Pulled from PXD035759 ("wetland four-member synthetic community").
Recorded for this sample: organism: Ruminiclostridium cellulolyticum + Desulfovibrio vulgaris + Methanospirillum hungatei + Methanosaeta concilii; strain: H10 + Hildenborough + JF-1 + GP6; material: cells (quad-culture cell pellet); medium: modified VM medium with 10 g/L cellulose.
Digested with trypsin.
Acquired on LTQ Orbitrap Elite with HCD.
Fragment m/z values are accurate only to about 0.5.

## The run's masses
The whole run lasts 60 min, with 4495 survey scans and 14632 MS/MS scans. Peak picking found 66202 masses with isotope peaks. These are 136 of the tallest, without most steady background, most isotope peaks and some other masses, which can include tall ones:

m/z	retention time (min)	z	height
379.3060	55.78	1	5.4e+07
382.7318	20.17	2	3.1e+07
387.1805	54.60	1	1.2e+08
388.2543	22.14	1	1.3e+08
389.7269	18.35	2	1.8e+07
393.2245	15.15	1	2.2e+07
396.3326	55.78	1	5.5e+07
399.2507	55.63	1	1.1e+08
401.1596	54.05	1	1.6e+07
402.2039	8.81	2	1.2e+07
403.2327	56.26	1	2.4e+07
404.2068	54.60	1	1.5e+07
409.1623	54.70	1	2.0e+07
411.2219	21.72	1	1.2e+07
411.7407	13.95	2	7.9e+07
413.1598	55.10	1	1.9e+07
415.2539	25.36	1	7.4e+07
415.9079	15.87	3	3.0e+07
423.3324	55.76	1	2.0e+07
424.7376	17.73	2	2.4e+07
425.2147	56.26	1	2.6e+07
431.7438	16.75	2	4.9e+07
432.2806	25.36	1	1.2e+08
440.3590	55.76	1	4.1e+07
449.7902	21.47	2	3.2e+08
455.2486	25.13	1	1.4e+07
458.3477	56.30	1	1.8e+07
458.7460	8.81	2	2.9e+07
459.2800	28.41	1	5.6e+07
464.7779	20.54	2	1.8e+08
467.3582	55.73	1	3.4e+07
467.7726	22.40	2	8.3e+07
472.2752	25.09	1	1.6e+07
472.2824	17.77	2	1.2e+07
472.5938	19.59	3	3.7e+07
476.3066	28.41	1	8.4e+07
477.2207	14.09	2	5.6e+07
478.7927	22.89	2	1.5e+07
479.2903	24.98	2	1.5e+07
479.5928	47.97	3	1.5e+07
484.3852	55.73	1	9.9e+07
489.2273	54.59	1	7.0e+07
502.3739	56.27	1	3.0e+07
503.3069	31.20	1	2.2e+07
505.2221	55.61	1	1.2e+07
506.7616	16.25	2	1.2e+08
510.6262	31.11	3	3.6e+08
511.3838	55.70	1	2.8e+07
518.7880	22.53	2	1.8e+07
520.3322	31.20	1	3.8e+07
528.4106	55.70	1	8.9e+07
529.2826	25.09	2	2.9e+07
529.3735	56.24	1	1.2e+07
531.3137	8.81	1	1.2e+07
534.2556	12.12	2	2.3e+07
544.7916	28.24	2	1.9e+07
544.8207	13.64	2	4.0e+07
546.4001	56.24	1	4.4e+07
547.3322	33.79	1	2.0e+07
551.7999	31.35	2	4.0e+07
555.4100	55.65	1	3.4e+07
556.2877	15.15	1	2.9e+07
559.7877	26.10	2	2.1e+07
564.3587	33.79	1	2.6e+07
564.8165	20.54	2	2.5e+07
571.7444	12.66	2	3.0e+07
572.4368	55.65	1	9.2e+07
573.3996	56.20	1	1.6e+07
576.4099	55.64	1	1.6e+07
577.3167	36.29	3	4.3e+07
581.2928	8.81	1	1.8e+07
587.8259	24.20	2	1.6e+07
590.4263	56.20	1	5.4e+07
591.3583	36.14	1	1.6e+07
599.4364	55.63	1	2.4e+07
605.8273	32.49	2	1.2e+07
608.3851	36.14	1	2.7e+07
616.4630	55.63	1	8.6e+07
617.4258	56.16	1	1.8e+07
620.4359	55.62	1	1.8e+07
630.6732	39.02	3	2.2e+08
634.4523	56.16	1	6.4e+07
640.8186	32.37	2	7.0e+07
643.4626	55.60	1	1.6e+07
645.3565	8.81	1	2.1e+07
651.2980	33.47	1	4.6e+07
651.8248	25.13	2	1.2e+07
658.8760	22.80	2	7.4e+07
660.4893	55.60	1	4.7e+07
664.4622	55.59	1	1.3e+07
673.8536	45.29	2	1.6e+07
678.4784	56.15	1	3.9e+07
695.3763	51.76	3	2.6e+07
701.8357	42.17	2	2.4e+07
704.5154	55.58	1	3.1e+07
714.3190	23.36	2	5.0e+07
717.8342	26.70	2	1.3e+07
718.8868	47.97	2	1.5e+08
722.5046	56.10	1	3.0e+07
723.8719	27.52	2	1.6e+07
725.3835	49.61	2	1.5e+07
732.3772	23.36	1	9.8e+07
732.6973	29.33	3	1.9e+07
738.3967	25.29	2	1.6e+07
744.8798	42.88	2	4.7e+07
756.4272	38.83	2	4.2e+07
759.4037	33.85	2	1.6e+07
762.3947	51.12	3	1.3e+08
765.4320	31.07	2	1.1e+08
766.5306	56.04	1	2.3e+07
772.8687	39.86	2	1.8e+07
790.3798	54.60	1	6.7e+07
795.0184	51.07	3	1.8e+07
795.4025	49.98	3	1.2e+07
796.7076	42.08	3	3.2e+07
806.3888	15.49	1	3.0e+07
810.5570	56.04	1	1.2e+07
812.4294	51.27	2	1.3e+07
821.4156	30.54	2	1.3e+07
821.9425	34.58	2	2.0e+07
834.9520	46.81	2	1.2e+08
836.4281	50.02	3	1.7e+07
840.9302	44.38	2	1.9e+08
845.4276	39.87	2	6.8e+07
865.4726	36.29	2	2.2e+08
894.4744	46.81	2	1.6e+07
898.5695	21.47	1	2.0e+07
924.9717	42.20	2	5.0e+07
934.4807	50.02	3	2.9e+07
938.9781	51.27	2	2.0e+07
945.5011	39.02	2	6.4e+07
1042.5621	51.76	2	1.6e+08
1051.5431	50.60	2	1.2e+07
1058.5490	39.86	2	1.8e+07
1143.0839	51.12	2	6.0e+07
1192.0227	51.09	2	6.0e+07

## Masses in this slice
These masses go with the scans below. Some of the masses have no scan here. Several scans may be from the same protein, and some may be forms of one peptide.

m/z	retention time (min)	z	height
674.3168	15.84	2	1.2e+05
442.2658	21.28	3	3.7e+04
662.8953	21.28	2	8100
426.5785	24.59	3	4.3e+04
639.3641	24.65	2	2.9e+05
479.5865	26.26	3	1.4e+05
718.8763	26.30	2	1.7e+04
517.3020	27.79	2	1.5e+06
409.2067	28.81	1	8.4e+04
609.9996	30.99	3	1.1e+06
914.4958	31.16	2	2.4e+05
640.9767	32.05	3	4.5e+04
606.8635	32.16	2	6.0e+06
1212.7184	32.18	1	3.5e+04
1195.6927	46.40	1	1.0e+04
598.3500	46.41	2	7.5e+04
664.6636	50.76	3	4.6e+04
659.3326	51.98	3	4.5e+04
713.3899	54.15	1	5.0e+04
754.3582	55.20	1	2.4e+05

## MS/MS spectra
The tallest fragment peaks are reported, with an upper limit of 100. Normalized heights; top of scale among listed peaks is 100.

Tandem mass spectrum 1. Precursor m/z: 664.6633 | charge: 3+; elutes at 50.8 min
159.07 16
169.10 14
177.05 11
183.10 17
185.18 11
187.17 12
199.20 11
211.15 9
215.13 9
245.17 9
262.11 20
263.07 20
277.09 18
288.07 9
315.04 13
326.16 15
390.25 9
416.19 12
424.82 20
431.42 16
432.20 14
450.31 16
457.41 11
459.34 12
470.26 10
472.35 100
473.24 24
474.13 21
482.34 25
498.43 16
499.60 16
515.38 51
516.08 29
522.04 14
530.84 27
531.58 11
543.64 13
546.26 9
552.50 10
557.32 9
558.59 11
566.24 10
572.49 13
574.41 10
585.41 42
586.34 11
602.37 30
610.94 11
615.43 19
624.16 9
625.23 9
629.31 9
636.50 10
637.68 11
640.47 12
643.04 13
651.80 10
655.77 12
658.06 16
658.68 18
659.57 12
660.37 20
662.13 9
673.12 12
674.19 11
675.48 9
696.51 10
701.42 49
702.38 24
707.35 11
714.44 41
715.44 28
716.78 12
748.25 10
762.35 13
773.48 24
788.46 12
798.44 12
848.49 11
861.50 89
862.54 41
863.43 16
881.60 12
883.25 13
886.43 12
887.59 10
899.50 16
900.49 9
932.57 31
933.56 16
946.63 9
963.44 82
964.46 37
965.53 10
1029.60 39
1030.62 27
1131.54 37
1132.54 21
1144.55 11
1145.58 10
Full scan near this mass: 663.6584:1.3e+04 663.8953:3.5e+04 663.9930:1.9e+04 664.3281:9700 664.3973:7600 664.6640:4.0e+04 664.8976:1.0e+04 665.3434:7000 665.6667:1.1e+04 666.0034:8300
Marked peaks: 472.35 is y(4) | 861.50 is y(7) | 963.44 is b(8) | 515.38 is y(9)++ | 701.42 is b(6) | 585.41 is y(5) | 862.54 is y(7) M+1 | 714.44 is y(6) | 1029.60 is y(9) | 964.46 is b(8) M+1 | 1131.54 is b(10) | 932.57 is y(8) or y(16)++ | 602.37 is b(5) | 1030.62 is y(9) M+1 | 530.84 is b(9)++ | 482.34 is b(8)++ | 473.24 is y(4) M+1 | 702.38 is b(6) M+1 | 1132.54 is b(10) M+1 | 424.82 is b(7)++ | 262.11 is y(2) | 159.07 is imm W | 169.10 is b(2)-NH3 | 416.19 is b(4) | 586.34 is y(5) M+1 | 848.49 is b(7) | 1144.55 is y(10) | 566.24 is b(10)++ | 1145.58 is y(10) M+1 | 245.17 is y(2)-NH3
Peptide: KGETWVM[Oxidation]DPAFELPLDK, 99%

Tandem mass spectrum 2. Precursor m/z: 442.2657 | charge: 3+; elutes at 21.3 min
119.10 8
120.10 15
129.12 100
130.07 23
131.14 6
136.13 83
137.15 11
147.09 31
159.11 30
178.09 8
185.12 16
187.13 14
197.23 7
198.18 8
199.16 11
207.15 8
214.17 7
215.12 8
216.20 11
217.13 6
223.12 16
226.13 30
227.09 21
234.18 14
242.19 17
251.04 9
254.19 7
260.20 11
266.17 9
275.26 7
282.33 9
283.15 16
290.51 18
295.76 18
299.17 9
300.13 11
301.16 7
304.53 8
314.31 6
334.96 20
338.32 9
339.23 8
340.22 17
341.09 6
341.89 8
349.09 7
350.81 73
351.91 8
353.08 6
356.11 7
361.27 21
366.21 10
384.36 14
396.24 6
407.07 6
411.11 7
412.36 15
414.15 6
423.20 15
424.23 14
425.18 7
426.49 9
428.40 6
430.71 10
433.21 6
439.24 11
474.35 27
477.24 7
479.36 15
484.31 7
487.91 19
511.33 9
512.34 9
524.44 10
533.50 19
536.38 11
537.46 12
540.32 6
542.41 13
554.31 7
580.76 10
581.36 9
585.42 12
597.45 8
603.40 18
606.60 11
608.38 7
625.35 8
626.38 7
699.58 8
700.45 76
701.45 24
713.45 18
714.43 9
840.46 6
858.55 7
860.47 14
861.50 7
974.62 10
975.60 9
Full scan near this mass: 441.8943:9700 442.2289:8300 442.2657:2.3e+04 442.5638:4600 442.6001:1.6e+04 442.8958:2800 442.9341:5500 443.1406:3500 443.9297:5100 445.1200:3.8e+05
Marked peaks: 129.12 is y(1)-H2O | 700.45 is y(6) | 350.81 is y(6)++ | 147.09 is y(1) | 474.35 is y(4) | 701.45 is y(6) M+1 | 361.27 is y(3) | 533.50 is b(10)++ or y(10)-H2O++ | 603.40 is y(5) | 242.19 is b(2) | 234.18 is b(4)++ | 542.41 is y(10)++ | 585.42 is y(5)-H2O | 260.20 is y(2) | 606.60 is y(11)++ | 524.44 is b(10)-H2O++ or b(5) | 426.49 is b(8)++ | 625.35 is b(6) | 858.55 is y(8) | 214.17 is a(2) | 608.38 is b(6)-NH3 | 840.46 is y(8)-H2O
Peptide: LKPQGTPEITIK, 99%

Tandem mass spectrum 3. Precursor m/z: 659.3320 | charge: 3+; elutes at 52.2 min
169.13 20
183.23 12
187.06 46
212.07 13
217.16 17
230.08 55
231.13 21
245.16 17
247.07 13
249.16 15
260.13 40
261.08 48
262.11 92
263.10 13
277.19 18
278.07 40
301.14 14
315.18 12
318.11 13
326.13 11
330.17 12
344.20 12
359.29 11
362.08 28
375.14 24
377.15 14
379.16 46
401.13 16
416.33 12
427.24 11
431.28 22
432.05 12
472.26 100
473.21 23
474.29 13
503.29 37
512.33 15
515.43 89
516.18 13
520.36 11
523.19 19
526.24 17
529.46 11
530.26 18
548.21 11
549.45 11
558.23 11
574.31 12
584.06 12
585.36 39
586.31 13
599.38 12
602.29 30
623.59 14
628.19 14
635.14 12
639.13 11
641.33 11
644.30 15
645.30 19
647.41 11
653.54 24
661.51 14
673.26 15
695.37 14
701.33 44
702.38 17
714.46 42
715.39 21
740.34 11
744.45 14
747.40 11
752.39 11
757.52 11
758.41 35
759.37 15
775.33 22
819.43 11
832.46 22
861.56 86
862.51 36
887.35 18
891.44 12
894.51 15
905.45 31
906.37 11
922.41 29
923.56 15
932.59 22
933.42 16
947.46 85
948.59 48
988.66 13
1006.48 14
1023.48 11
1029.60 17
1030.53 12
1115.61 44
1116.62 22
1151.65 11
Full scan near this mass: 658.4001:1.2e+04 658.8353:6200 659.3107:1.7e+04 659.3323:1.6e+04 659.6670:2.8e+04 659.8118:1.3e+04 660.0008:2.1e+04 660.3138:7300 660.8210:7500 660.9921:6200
Compared with scan 1, the neutral mass is about 15.99 Da lighter. Shared peaks include scan 1's b(6), y(2), y(4), y(5), y(6), y(7), y(9) and y(9)++. Shifted by that mass, divided by the ion's charge: that scan's b(7) to 832.46, b(8) to 947.46, b(10) to 1115.61, b(10)++ to 558.23.
Marked peaks: 472.26 is y(4) | 262.11 is y(2) | 515.43 is y(9)++ | 861.56 is y(7) | 947.46 is b(8) | 948.59 is b(8) M+1 | 1115.61 is b(10) | 701.33 is b(6) | 714.46 is y(6) | 585.36 is y(5) | 862.51 is y(7) M+1 | 602.29 is b(5) | 375.14 is y(3) | 473.21 is y(4) M+1 | 832.46 is b(7) | 1116.62 is b(10) M+1 | 932.59 is y(8) | 715.39 is y(6) M+1 | 169.13 is b(2)-NH3 | 702.38 is b(6) M+1 | 245.16 is y(2)-NH3 | 1029.60 is y(9) | 933.42 is y(8) M+1 | 586.31 is y(5) M+1 | 1030.53 is y(9) M+1 | 574.31 is a(5) | 315.18 is b(3) | 558.23 is b(10)++
Peptide: KGETWVMDPAFELPLDK, 99%

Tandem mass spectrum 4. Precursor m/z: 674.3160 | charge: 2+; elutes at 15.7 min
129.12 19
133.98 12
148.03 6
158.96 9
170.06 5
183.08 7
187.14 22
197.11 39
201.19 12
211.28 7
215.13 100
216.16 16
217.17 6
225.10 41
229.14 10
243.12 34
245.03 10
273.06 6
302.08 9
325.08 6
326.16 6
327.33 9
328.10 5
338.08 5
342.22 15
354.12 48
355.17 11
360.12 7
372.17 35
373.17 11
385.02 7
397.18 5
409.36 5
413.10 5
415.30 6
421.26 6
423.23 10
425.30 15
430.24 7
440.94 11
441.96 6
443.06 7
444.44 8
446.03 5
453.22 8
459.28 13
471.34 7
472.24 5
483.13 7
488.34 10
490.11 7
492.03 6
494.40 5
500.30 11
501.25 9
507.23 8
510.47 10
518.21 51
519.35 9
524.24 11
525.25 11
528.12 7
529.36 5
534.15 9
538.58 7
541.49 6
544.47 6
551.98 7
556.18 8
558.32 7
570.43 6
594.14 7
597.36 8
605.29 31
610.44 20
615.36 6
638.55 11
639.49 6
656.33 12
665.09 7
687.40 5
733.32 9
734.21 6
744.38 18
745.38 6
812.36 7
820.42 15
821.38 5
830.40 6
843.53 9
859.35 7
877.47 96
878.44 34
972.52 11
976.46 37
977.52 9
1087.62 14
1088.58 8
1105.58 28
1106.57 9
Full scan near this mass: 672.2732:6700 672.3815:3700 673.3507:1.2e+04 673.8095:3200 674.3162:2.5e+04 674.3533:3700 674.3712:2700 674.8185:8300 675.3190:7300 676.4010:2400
Marked peaks: 215.13 is a(2) | 877.47 is y(9) | 518.21 is y(5) | 354.12 is b(3)-H2O | 225.10 is b(2)-H2O | 976.46 is y(10) | 372.17 is b(3) | 243.12 is b(2) | 878.44 is y(9) M+1 | 605.29 is y(6) | 1105.58 is y(11) | 820.42 is y(8) | 133.98 is y(1) | 355.17 is b(3)-H2O M+1 | 373.17 is b(3) M+1 | 500.30 is a(5) | 245.03 is y(2)-H2O | 302.08 is y(3)-H2O | 733.32 is y(7) | 519.35 is y(5) M+1 | 977.52 is y(10) M+1 | 1106.57 is y(11) M+1 | 453.22 is b(4)-H2O | 597.36 is b(6)-H2O | 812.36 is b(8)-H2O | 859.35 is y(9)-H2O | 471.34 is b(4) | 615.36 is b(6) | 421.26 is y(4) | 830.40 is b(8) | 821.38 is y(8) M+1
Peptide: EIEVGSKSPTGED, 99%

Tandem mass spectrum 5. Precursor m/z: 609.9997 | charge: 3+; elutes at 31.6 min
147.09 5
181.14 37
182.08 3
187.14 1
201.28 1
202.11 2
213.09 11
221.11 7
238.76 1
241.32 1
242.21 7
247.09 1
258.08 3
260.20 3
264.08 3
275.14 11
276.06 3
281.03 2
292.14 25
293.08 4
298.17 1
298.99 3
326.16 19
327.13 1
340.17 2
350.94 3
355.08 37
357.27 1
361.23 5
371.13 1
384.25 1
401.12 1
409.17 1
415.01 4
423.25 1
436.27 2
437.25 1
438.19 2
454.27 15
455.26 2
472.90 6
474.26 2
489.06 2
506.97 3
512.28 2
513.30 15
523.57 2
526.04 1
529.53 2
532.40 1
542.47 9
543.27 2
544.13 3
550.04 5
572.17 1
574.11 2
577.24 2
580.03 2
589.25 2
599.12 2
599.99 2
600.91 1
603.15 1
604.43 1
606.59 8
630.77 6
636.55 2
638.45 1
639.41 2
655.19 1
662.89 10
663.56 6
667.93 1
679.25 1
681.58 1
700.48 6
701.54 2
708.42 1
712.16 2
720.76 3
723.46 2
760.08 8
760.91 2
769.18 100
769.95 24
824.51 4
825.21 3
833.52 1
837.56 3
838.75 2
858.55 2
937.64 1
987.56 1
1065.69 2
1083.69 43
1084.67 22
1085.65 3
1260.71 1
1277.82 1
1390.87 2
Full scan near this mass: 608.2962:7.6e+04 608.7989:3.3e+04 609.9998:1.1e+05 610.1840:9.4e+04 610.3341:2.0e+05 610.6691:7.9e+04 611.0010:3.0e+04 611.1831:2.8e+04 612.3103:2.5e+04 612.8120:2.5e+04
Against scan 2, the neutral mass is about 503.20 Da heavier. Recurring here: scan 2's y(1), y(2), y(4), y(6), y(6)++, y(8), y(10)++ and y(11)++.
Marked peaks: 769.18 is y(14)++ | 1083.69 is y(10) | 181.14 is y(3)++ | 292.14 is b(2) | 1084.67 is y(10) M+1 | 513.30 is y(14)+++ | 275.14 is b(2)-NH3 | 662.89 is y(12)++ | 542.47 is y(10)++ | 606.59 is y(11)++ | 760.08 is y(14)-H2O++ | 242.21 is y(2)-H2O | 700.48 is y(6) | 147.09 is y(1) | 350.94 is y(6)++ | 264.08 is a(2) | 260.20 is y(2) | 1065.69 is y(10)-H2O | 474.26 is y(4) | 701.54 is y(6) M+1 | 858.55 is y(8)
Peptide: YQPDLKPQGTPEITIK, 99%

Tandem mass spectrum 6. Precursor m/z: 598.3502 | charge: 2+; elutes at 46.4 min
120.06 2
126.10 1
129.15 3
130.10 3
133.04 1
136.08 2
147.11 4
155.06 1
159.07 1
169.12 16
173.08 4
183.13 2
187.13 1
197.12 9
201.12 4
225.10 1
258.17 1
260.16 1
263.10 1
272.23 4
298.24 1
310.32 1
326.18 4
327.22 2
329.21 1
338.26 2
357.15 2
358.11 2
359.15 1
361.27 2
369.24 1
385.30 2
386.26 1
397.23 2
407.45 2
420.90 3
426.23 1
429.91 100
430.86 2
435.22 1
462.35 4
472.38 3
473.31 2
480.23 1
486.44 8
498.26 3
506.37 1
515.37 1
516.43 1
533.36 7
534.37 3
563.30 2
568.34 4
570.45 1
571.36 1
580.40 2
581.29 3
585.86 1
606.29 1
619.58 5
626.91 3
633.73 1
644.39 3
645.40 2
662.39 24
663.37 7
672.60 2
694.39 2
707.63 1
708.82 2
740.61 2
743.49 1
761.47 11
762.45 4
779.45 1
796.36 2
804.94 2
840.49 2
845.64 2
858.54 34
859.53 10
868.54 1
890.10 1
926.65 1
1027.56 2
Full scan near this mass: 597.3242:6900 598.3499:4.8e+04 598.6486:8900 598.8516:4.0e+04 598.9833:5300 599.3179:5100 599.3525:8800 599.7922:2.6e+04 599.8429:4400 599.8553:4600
Marked peaks: 429.91 is y(8)++ | 858.54 is y(8) | 662.39 is y(6) | 761.47 is y(7) | 859.53 is y(8) M+1 | 197.12 is a(2) | 486.44 is y(9)++ | 663.37 is b(6) | 533.36 is y(5) | 147.11 is y(1) | 762.45 is y(7) M+1 | 462.35 is y(4) | 129.15 is y(1)-H2O | 644.39 is y(6)-H2O | 338.26 is b(3)
Peptide: [Gln->pyro-Glu]-QILPVEATTIK, 99%

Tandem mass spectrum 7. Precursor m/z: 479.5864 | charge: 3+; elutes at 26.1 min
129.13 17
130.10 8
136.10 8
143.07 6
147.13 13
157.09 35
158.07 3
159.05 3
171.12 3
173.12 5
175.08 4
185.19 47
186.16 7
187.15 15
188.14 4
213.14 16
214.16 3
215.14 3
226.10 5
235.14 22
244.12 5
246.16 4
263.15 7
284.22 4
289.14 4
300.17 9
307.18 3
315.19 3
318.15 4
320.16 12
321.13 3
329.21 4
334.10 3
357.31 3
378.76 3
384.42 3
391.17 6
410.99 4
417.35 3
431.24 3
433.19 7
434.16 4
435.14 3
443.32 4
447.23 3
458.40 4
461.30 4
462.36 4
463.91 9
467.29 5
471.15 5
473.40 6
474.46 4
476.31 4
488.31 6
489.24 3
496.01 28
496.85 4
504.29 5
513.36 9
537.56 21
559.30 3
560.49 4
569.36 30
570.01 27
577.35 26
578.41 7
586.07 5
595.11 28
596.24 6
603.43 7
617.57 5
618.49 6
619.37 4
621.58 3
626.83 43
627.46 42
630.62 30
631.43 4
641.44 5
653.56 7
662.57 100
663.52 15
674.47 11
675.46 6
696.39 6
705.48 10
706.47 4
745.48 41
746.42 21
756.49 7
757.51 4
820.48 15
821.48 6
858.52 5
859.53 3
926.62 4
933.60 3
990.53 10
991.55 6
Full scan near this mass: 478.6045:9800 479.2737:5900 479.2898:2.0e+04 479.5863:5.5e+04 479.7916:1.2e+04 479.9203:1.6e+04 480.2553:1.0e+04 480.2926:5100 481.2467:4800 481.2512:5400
Marked peaks: 662.57 is y(12)++ | 185.19 is b(2) | 626.83 is y(11)++ | 157.09 is a(2) | 569.36 is y(10)++ | 496.01 is y(9)++ | 577.35 is y(5) | 129.13 is y(1)-H2O | 820.48 is y(7) | 147.13 is y(1) | 990.53 is y(9) | 705.48 is y(6) | 300.17 is b(3) | 578.41 is y(5) M+1 | 821.48 is y(7) M+1 | 991.55 is y(9) M+1 | 467.29 is y(8)++ | 504.29 is b(5) | 246.16 is y(2) | 706.47 is y(6) M+1 | 933.60 is y(8) | 447.23 is b(4) | 559.30 is y(5)-H2O
Peptide: LADFGLDKPSM[Oxidation]VK, 99%

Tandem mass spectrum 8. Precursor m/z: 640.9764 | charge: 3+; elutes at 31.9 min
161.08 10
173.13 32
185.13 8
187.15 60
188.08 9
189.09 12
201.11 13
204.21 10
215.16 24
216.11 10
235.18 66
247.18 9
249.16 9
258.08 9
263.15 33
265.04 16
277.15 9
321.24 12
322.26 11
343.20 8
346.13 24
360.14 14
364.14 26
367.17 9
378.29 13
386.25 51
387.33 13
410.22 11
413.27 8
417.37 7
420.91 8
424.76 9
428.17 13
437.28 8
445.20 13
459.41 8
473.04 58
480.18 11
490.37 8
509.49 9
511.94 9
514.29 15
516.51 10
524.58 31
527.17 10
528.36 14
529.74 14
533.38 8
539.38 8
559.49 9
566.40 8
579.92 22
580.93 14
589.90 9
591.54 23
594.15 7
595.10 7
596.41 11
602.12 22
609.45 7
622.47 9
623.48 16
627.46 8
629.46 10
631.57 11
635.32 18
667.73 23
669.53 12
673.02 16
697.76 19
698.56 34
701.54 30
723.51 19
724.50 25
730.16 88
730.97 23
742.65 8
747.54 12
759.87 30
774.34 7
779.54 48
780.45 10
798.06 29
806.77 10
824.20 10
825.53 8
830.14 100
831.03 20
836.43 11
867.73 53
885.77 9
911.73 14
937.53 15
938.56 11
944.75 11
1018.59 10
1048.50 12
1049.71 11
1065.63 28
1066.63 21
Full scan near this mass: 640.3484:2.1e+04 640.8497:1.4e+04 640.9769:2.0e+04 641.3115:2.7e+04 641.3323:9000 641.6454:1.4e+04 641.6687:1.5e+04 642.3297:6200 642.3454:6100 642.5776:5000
Marked peaks: 830.14 is y(14)++ | 730.16 is y(12)++ | 235.18 is a(2) | 386.25 is y(3) | 779.54 is y(13)++ | 263.15 is b(2) | 701.54 is y(11)++ | 364.14 is b(3) | 591.54 is y(9)++ | 635.32 is precursor-H2O+++ | 673.02 is y(10)++ | 514.29 is y(4) | 911.73 is y(15)++ | 445.20 is b(4)-H2O or y(7)++ | 387.33 is y(3) M+1 | 1018.59 is y(8) | 627.46 is y(5) | 774.34 is y(6) | 609.45 is y(5)-H2O
Peptide: VYTVGGYYEDM[Oxidation]LKPNR, 99%

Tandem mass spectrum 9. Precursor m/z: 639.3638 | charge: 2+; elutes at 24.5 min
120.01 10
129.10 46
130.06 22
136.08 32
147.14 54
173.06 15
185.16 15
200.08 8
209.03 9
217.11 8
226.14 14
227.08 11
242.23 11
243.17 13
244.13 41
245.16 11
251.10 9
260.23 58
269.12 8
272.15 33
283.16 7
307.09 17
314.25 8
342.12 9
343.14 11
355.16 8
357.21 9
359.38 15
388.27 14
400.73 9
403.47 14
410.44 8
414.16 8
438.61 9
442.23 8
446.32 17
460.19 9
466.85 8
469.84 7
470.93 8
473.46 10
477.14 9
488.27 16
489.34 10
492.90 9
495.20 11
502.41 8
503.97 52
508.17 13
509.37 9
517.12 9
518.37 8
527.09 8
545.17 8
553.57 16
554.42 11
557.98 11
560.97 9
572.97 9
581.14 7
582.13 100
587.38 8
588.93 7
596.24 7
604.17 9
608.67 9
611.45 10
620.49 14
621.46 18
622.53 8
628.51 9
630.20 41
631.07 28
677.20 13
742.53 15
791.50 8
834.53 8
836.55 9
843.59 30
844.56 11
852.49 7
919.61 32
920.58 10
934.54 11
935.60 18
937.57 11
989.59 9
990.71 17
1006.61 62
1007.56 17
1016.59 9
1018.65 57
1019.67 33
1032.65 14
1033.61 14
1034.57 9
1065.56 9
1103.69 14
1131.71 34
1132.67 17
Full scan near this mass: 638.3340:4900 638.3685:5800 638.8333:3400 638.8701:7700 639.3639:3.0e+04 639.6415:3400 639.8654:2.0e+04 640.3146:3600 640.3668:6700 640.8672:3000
Marked peaks: 582.13 is y(10)++ | 1006.61 is y(8) | 260.23 is y(2) | 1018.65 is b(9) | 147.14 is y(1) | 503.97 is y(8)++ | 129.10 is y(1)-H2O | 630.20 is precursor-H2O++ | 244.13 is a(3) | 1131.71 is b(10) | 1019.67 is b(9) M+1 | 272.15 is b(3) | 136.08 is imm Y | 919.61 is b(8) | 843.59 is y(7) | 1132.67 is b(10) M+1 | 1007.56 is y(8) M+1 | 553.57 is y(9)++ | 742.53 is y(6) | 359.38 is y(3) | 173.06 is b(2) | 243.17 is y(2)-NH3 | 844.56 is y(7) M+1 | 242.23 is y(2)-H2O | 611.45 is y(5)-NH3 | 920.58 is b(8) M+1 | 989.59 is y(8)-NH3 | 628.51 is y(5)
Peptide: DGVYTNRIVLK, 99%

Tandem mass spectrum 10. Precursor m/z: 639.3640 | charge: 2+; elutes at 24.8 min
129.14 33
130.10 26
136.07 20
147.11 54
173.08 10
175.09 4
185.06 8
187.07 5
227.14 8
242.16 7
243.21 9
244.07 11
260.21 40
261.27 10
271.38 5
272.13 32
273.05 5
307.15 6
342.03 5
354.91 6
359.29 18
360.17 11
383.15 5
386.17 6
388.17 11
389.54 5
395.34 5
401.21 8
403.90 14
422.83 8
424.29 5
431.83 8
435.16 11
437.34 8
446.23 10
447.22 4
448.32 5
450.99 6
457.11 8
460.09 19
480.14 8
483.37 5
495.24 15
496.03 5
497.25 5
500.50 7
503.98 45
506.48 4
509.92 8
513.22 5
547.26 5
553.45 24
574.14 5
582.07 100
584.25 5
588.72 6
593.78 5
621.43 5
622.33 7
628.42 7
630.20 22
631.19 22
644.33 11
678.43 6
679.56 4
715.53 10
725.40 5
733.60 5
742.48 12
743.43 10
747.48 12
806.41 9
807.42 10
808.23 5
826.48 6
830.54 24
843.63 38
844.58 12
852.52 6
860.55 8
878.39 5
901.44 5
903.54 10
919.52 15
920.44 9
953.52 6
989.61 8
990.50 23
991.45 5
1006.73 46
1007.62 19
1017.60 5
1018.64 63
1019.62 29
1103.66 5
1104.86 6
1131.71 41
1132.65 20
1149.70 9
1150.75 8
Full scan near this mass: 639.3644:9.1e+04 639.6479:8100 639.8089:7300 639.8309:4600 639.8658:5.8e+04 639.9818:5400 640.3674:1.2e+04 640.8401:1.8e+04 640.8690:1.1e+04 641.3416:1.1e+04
The same precursor as scan 9 and at about the same time. Shared peaks include that scan's y(3), y(5), y(6), y(7), y(8), y(8)++, y(9)++ and y(10)++.
Marked peaks: 582.07 is y(10)++ | 1018.64 is b(9) | 147.11 is y(1) | 1006.73 is y(8) | 503.98 is y(8)++ | 1131.71 is b(10) | 260.21 is y(2) | 843.63 is y(7) | 129.14 is y(1)-H2O | 272.13 is b(3) | 1019.62 is b(9) M+1 | 553.45 is y(9)++ | 136.07 is imm Y | 1132.65 is b(10) M+1 | 1007.62 is y(8) M+1 | 359.29 is y(3) | 919.52 is b(8) | 403.90 is b(7)++ | 742.48 is y(6) | 844.58 is y(7) M+1 | 244.07 is a(3) | 435.16 is b(4) | 173.08 is b(2) | 243.21 is y(2)-NH3 | 806.41 is b(7) | 920.44 is b(8) M+1 | 509.92 is b(9)++ | 989.61 is y(8)-NH3 | 242.16 is y(2)-H2O | 628.42 is y(5) | 622.33 is a(6) | 826.48 is y(7)-NH3 | 1103.66 is a(10) | 901.44 is b(8)-H2O
Peptide: DGVYTNRIVLK, 99%

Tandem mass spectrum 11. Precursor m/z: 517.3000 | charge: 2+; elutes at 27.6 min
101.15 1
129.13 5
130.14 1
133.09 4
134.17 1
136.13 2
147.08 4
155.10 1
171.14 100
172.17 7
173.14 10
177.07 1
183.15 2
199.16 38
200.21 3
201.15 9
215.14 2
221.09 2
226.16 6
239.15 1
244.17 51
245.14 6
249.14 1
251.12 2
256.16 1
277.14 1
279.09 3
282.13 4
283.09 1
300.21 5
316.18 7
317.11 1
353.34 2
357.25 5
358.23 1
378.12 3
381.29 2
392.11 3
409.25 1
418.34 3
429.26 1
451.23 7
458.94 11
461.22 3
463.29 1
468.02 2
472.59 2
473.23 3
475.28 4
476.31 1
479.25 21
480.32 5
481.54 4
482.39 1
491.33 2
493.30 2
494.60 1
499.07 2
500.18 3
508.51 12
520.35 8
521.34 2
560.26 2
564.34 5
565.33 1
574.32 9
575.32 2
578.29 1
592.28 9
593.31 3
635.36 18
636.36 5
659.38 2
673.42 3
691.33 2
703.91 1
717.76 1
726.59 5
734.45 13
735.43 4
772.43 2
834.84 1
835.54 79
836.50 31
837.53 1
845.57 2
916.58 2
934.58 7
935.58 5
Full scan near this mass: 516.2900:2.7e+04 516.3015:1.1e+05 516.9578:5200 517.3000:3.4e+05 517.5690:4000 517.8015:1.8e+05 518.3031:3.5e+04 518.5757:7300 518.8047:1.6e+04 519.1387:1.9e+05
Marked peaks: 171.14 is a(2) | 835.54 is y(7) | 244.17 is y(2) | 199.16 is b(2) | 836.50 is y(7) M+1 | 635.36 is y(5) | 734.45 is y(6) | 508.51 is precursor-H2O++ | 458.94 is y(8)-H2O++ | 520.35 is y(4) | 934.58 is y(8) | 226.16 is y(2)-H2O | 300.21 is b(3) | 636.36 is y(5) M+1 | 129.13 is y(1)-H2O | 357.25 is y(3) | 935.58 is y(8) M+1 | 735.43 is y(6) M+1 | 147.08 is y(1) | 282.13 is b(3)-H2O | 418.34 is y(7)++ | 772.43 is b(7)-H2O | 521.34 is y(4) M+1 | 916.58 is y(8)-H2O | 381.29 is b(4)-H2O | 358.23 is y(3) M+1
Peptide: VVTVDYIPK, 99%

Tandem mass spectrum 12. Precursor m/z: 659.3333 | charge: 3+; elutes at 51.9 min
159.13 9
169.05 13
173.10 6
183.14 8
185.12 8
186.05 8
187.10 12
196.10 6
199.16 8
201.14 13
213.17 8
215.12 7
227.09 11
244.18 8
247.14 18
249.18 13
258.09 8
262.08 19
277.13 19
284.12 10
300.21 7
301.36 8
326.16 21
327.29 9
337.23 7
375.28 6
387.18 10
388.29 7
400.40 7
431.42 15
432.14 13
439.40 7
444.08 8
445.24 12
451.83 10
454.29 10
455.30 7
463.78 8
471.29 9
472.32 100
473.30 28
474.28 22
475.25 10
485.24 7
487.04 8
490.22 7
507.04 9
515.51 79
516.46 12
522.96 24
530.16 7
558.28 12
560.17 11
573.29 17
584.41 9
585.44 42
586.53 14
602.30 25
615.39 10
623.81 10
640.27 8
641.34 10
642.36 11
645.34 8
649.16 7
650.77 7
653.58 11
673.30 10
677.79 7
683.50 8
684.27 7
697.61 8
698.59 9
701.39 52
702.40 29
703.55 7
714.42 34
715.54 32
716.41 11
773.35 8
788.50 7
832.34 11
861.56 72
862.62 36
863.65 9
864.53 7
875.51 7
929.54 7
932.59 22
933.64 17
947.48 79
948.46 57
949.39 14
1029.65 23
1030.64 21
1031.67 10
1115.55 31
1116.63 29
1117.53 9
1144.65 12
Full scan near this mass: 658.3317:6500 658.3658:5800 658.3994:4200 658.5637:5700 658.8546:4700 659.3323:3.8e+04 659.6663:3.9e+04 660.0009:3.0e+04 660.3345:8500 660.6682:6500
Same precursor as scan 3 and at about the same time. Shared peaks include that scan's y(3), y(4), y(5), y(6), y(7), y(8), y(9) and y(9)++.
Marked peaks: 472.32 is y(4) | 515.51 is y(9)++ | 947.48 is b(8) | 861.56 is y(7) | 948.46 is b(8) M+1 | 701.39 is b(6) | 585.44 is y(5) | 862.62 is y(7) M+1 | 714.42 is y(6) | 1115.55 is b(10) | 702.40 is b(6) M+1 | 473.30 is y(4) M+1 | 602.30 is b(5) | 522.96 is b(9)++ | 1029.65 is y(9) | 932.59 is y(8) | 262.08 is y(2) | 431.42 is y(7)++ | 586.53 is y(5) M+1 | 1144.65 is y(10) | 558.28 is b(10)++ | 653.58 is precursor-H2O+++ | 454.29 is y(4)-H2O | 159.13 is imm W | 186.05 is b(2) | 244.18 is y(2)-H2O | 929.54 is b(8)-H2O | 375.28 is y(3)
Peptide: KGETWVMDPAFELPLDK, 99%

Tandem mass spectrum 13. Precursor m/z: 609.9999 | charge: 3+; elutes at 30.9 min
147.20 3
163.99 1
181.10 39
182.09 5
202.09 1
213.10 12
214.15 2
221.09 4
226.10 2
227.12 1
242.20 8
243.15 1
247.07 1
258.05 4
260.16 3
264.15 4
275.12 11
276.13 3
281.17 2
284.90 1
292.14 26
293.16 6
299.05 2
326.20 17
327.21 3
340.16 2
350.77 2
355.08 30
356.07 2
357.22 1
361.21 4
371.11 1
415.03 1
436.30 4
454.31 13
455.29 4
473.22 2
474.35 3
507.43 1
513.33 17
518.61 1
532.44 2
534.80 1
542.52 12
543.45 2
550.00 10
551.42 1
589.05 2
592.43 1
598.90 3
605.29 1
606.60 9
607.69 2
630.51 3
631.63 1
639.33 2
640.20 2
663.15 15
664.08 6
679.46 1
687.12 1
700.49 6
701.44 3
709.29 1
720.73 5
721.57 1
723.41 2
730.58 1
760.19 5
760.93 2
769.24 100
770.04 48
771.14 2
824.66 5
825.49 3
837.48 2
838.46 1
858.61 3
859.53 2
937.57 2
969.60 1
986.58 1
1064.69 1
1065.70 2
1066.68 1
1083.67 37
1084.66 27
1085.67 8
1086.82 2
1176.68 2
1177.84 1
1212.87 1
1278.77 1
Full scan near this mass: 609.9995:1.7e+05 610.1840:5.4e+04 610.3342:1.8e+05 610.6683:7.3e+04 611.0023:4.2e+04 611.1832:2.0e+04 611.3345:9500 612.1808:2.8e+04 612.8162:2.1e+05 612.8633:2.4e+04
Same precursor as scan 5. Shared peaks include that scan's y(6), y(8), y(10), y(10)++, y(11)++, y(12)++, y(14)++ and y(14)+++.
Marked peaks: 769.24 is y(14)++ | 181.10 is y(3)++ | 1083.67 is y(10) | 1084.66 is y(10) M+1 | 292.14 is b(2) | 513.33 is y(14)+++ | 663.15 is y(12)++ | 542.52 is y(10)++ | 275.12 is b(2)-NH3 | 606.60 is y(11)++ | 242.20 is y(2)-H2O | 700.49 is y(6) | 720.73 is y(13)++ | 264.15 is a(2) | 858.61 is y(8) | 701.44 is y(6) M+1 | 147.20 is y(1) | 260.16 is y(2) | 474.35 is y(4) | 1065.70 is y(10)-H2O | 859.53 is y(8) M+1 | 1066.68 is y(10)-H2O M+1
Peptide: YQPDLKPQGTPEITIK, 99%

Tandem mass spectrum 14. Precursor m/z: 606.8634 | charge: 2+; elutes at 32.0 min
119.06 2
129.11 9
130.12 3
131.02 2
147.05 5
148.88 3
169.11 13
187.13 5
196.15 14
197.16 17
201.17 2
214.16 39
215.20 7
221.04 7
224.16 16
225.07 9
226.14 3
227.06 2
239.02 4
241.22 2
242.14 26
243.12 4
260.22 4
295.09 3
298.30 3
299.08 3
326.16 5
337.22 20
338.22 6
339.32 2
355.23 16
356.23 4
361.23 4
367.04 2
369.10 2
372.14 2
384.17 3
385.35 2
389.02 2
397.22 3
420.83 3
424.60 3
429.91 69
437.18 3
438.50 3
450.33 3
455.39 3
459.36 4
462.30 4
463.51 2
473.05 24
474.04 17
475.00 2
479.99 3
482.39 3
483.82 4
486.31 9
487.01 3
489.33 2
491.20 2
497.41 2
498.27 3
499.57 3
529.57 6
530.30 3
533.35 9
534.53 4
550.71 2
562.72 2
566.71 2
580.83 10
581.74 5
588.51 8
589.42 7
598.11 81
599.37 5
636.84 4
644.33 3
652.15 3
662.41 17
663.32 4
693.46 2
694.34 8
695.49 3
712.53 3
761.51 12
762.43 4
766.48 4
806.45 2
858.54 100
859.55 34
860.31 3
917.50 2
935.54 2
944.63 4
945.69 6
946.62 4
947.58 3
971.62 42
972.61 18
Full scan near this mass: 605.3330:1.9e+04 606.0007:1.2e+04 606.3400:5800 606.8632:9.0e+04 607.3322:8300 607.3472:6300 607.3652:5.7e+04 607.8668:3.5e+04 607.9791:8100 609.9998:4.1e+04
Compared with scan 6, the neutral mass is about 17.03 Da heavier. Recurring here: that scan's y(1), y(4), y(5), y(6), y(7), y(8), y(8)++ and y(9)++. Moved by the same mass: that scan's b(3) to 355.23.
Marked peaks: 858.54 is y(8) | 598.11 is precursor-H2O++ | 429.91 is y(8)++ | 971.62 is y(9) | 214.16 is a(2) | 859.55 is y(8) M+1 | 242.14 is b(2) | 337.22 is b(3)-H2O | 972.61 is y(9) M+1 | 662.41 is y(6) | 224.16 is b(2)-H2O | 355.23 is b(3) | 761.51 is y(7) | 486.31 is y(9)++ | 129.11 is y(1)-H2O | 533.35 is y(5) | 147.05 is y(1) | 361.23 is y(3) | 356.23 is b(3) M+1 | 260.22 is y(2) | 762.43 is y(7) M+1 | 462.30 is y(4) | 935.54 is b(9)-H2O
Peptide: QILPVEATTIK, 99%

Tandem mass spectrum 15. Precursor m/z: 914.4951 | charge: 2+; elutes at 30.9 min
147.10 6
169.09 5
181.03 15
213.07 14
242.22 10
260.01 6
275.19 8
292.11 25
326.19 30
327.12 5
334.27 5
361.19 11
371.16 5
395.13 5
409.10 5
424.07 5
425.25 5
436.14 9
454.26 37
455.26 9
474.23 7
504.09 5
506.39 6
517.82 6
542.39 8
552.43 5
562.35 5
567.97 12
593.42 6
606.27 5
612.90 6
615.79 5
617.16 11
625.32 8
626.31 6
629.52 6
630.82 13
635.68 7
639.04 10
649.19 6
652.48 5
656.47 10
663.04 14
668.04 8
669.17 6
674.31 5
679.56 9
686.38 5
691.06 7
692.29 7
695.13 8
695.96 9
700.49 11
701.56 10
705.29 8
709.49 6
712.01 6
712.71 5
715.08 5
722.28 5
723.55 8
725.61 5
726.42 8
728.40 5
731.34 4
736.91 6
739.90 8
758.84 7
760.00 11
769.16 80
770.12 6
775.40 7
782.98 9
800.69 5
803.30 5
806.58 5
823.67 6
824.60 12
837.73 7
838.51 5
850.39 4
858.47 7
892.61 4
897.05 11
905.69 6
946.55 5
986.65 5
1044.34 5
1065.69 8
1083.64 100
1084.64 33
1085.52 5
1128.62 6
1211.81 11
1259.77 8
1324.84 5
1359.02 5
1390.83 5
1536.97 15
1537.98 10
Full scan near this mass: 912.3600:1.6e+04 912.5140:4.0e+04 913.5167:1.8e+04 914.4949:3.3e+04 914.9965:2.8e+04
Same neutral mass as scan 5, in a different charge state. Recurring here: that scan's y(1), y(4), y(6), y(8), y(10), y(10)++, y(12)++ and y(14)++.
Marked peaks: 1083.64 is y(10) | 769.16 is y(14)++ | 1084.64 is y(10) M+1 | 292.11 is b(2) | 1536.97 is y(14) | 663.04 is y(12)++ | 824.60 is b(7)-H2O | 361.19 is y(3) or a(3) | 700.49 is y(6) | 760.00 is y(14)-H2O++ | 617.16 is b(5) | 1211.81 is y(11) | 1537.98 is y(14) M+1 | 242.22 is y(2)-H2O | 275.19 is b(2)-NH3 | 1065.69 is y(10)-H2O | 542.39 is y(10)++ | 474.23 is y(4) | 858.47 is y(8) | 147.10 is y(1) | 1128.62 is b(10) | 1324.84 is y(12) | 728.40 is b(6)-NH3 | 371.16 is b(3)-H2O | 986.65 is y(9)
Peptide: YQPDLKPQGTPEITIK, 99%

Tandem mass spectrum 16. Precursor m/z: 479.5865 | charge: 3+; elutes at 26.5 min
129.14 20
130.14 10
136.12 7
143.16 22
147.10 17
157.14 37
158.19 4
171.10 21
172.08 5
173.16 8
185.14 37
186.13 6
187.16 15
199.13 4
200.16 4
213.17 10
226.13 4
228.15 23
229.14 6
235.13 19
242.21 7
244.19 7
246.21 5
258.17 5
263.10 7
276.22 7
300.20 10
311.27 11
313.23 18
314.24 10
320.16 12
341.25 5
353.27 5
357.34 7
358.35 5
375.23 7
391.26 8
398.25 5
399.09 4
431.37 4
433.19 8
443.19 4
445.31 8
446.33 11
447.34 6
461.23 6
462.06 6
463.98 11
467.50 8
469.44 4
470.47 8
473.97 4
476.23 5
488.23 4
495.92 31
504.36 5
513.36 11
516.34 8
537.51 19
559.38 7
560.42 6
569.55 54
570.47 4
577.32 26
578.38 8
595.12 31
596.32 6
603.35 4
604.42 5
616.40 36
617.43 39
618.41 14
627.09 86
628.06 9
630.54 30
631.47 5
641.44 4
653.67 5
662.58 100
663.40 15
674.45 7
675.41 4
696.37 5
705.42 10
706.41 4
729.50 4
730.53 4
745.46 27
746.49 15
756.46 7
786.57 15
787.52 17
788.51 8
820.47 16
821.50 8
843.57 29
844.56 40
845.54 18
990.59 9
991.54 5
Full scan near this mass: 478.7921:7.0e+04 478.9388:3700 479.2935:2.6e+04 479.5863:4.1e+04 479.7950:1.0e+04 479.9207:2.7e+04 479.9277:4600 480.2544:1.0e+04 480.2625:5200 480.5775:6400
The same precursor as scan 7 and at about the same time. Shared peaks include scan 7's y(6), y(7), y(8)++, y(9), y(9)++, y(10)++, y(11)++ and y(12)++.
Marked peaks: 662.58 is y(12)++ | 627.09 is y(11)++ | 569.55 is y(10)++ | 617.43 is b(6) | 157.14 is a(2) | 185.14 is b(2) | 495.92 is y(9)++ | 577.32 is y(5) | 228.15 is y(2)-H2O | 129.14 is y(1)-H2O | 147.10 is y(1) | 820.47 is y(7) | 618.41 is b(6) M+1 | 705.42 is y(6) | 300.20 is b(3) | 990.59 is y(9) | 470.47 is b(9)-H2O++ | 467.50 is y(8)++ | 578.38 is y(5) M+1 | 821.50 is y(7) M+1 | 375.23 is y(3)-H2O | 504.36 is b(5) | 353.27 is y(6)++ | 991.54 is y(9) M+1 | 246.21 is y(2) | 706.41 is y(6) M+1
Peptide: LADFGLDKPSM[Oxidation]VK, 99%

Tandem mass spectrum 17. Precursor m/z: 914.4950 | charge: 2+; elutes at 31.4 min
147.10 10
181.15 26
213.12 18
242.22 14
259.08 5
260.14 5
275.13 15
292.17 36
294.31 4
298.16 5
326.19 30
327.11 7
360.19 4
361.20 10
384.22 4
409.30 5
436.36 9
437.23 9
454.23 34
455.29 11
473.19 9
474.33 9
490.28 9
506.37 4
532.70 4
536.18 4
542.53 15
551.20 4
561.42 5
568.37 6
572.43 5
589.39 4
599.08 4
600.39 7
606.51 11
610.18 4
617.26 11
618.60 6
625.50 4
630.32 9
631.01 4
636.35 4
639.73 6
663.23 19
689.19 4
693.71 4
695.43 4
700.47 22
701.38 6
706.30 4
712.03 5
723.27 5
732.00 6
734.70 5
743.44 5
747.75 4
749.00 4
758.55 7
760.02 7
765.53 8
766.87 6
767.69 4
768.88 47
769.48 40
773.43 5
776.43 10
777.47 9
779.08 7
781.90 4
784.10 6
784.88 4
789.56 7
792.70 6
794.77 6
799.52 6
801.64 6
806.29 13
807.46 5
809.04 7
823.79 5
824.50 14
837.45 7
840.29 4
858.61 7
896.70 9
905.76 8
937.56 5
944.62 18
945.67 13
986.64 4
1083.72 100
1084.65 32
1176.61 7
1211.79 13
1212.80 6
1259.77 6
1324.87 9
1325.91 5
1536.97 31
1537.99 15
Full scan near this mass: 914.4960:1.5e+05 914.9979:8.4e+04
Same precursor as scan 15 and at about the same time. The peaks in common include that scan's y(9), y(10), y(10)++, y(11), y(12), y(12)++, y(14) and y(14)++.
Marked peaks: 1083.72 is y(10) | 768.88 is y(14)++ | 292.17 is b(2) | 1084.65 is y(10) M+1 | 1536.97 is y(14) | 700.47 is y(6) | 663.23 is y(12)++ | 1537.99 is y(14) M+1 | 275.13 is b(2)-NH3 | 542.53 is y(10)++ | 824.50 is b(7)-H2O | 242.22 is y(2)-H2O | 1211.79 is y(11) | 617.26 is b(5) | 606.51 is y(11)++ | 147.10 is y(1) | 361.20 is y(3) or a(3) | 1324.87 is y(12) | 474.33 is y(4) | 905.76 is precursor-H2O++ | 600.39 is b(5)-NH3 | 858.61 is y(8) | 701.38 is y(6) M+1 | 1212.80 is y(11) M+1 | 801.64 is y(7) | 260.14 is y(2) | 1325.91 is y(12) M+1 | 589.39 is a(5) | 986.64 is y(9)
Peptide: YQPDLKPQGTPEITIK, 99%

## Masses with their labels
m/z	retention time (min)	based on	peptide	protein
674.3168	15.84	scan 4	EIEVGSKSPTGED	DUF4340 domain-containing protein (B8I5A5)
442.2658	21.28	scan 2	LKPQGTPEITIK	DUF4340 domain-containing protein (B8I5A5)
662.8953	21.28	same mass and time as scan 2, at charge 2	LKPQGTPEITIK	DUF4340 domain-containing protein (B8I5A5)
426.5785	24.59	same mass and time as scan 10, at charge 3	DGVYTNRIVLK	DUF4340 domain-containing protein (B8I5A5)
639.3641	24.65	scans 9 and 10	DGVYTNRIVLK	DUF4340 domain-containing protein (B8I5A5)
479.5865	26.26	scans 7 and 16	LADFGLDKPSM[Oxidation]VK	DUF4340 domain-containing protein (B8I5A5)
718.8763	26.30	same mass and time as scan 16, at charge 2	LADFGLDKPSM[Oxidation]VK	DUF4340 domain-containing protein (B8I5A5)
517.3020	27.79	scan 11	VVTVDYIPK	DUF4340 domain-containing protein (B8I5A5)
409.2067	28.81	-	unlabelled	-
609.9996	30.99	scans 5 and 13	YQPDLKPQGTPEITIK	DUF4340 domain-containing protein (B8I5A5)
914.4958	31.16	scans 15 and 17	YQPDLKPQGTPEITIK	DUF4340 domain-containing protein (B8I5A5)
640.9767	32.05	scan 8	VYTVGGYYEDM[Oxidation]LKPNR	DUF4340 domain-containing protein (B8I5A5)
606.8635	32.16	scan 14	QILPVEATTIK	DUF4340 domain-containing protein (B8I5A5)
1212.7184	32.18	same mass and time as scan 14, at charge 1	QILPVEATTIK	DUF4340 domain-containing protein (B8I5A5)
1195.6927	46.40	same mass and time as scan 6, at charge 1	[Gln->pyro-Glu]-QILPVEATTIK	DUF4340 domain-containing protein (B8I5A5)
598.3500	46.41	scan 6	[Gln->pyro-Glu]-QILPVEATTIK	DUF4340 domain-containing protein (B8I5A5)
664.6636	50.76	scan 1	KGETWVM[Oxidation]DPAFELPLDK	DUF4340 domain-containing protein (B8I5A5)
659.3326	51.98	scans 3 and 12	KGETWVMDPAFELPLDK	DUF4340 domain-containing protein (B8I5A5)
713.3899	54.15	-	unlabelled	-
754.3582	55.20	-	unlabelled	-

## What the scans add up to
- Scans 1, 2, 3, 4, 5, 6, 7, 8, 9, 10, 11, 12, 13, 14, 15, 16 and 17: 9 peptides of DUF4340 domain-containing protein (Ccel_0298, B8I5A5). These scans cover residues 72-88, 114-126, 136-148, 159-174, 181-191, 396-411, 420-428 and 438-448 of its 472 residues.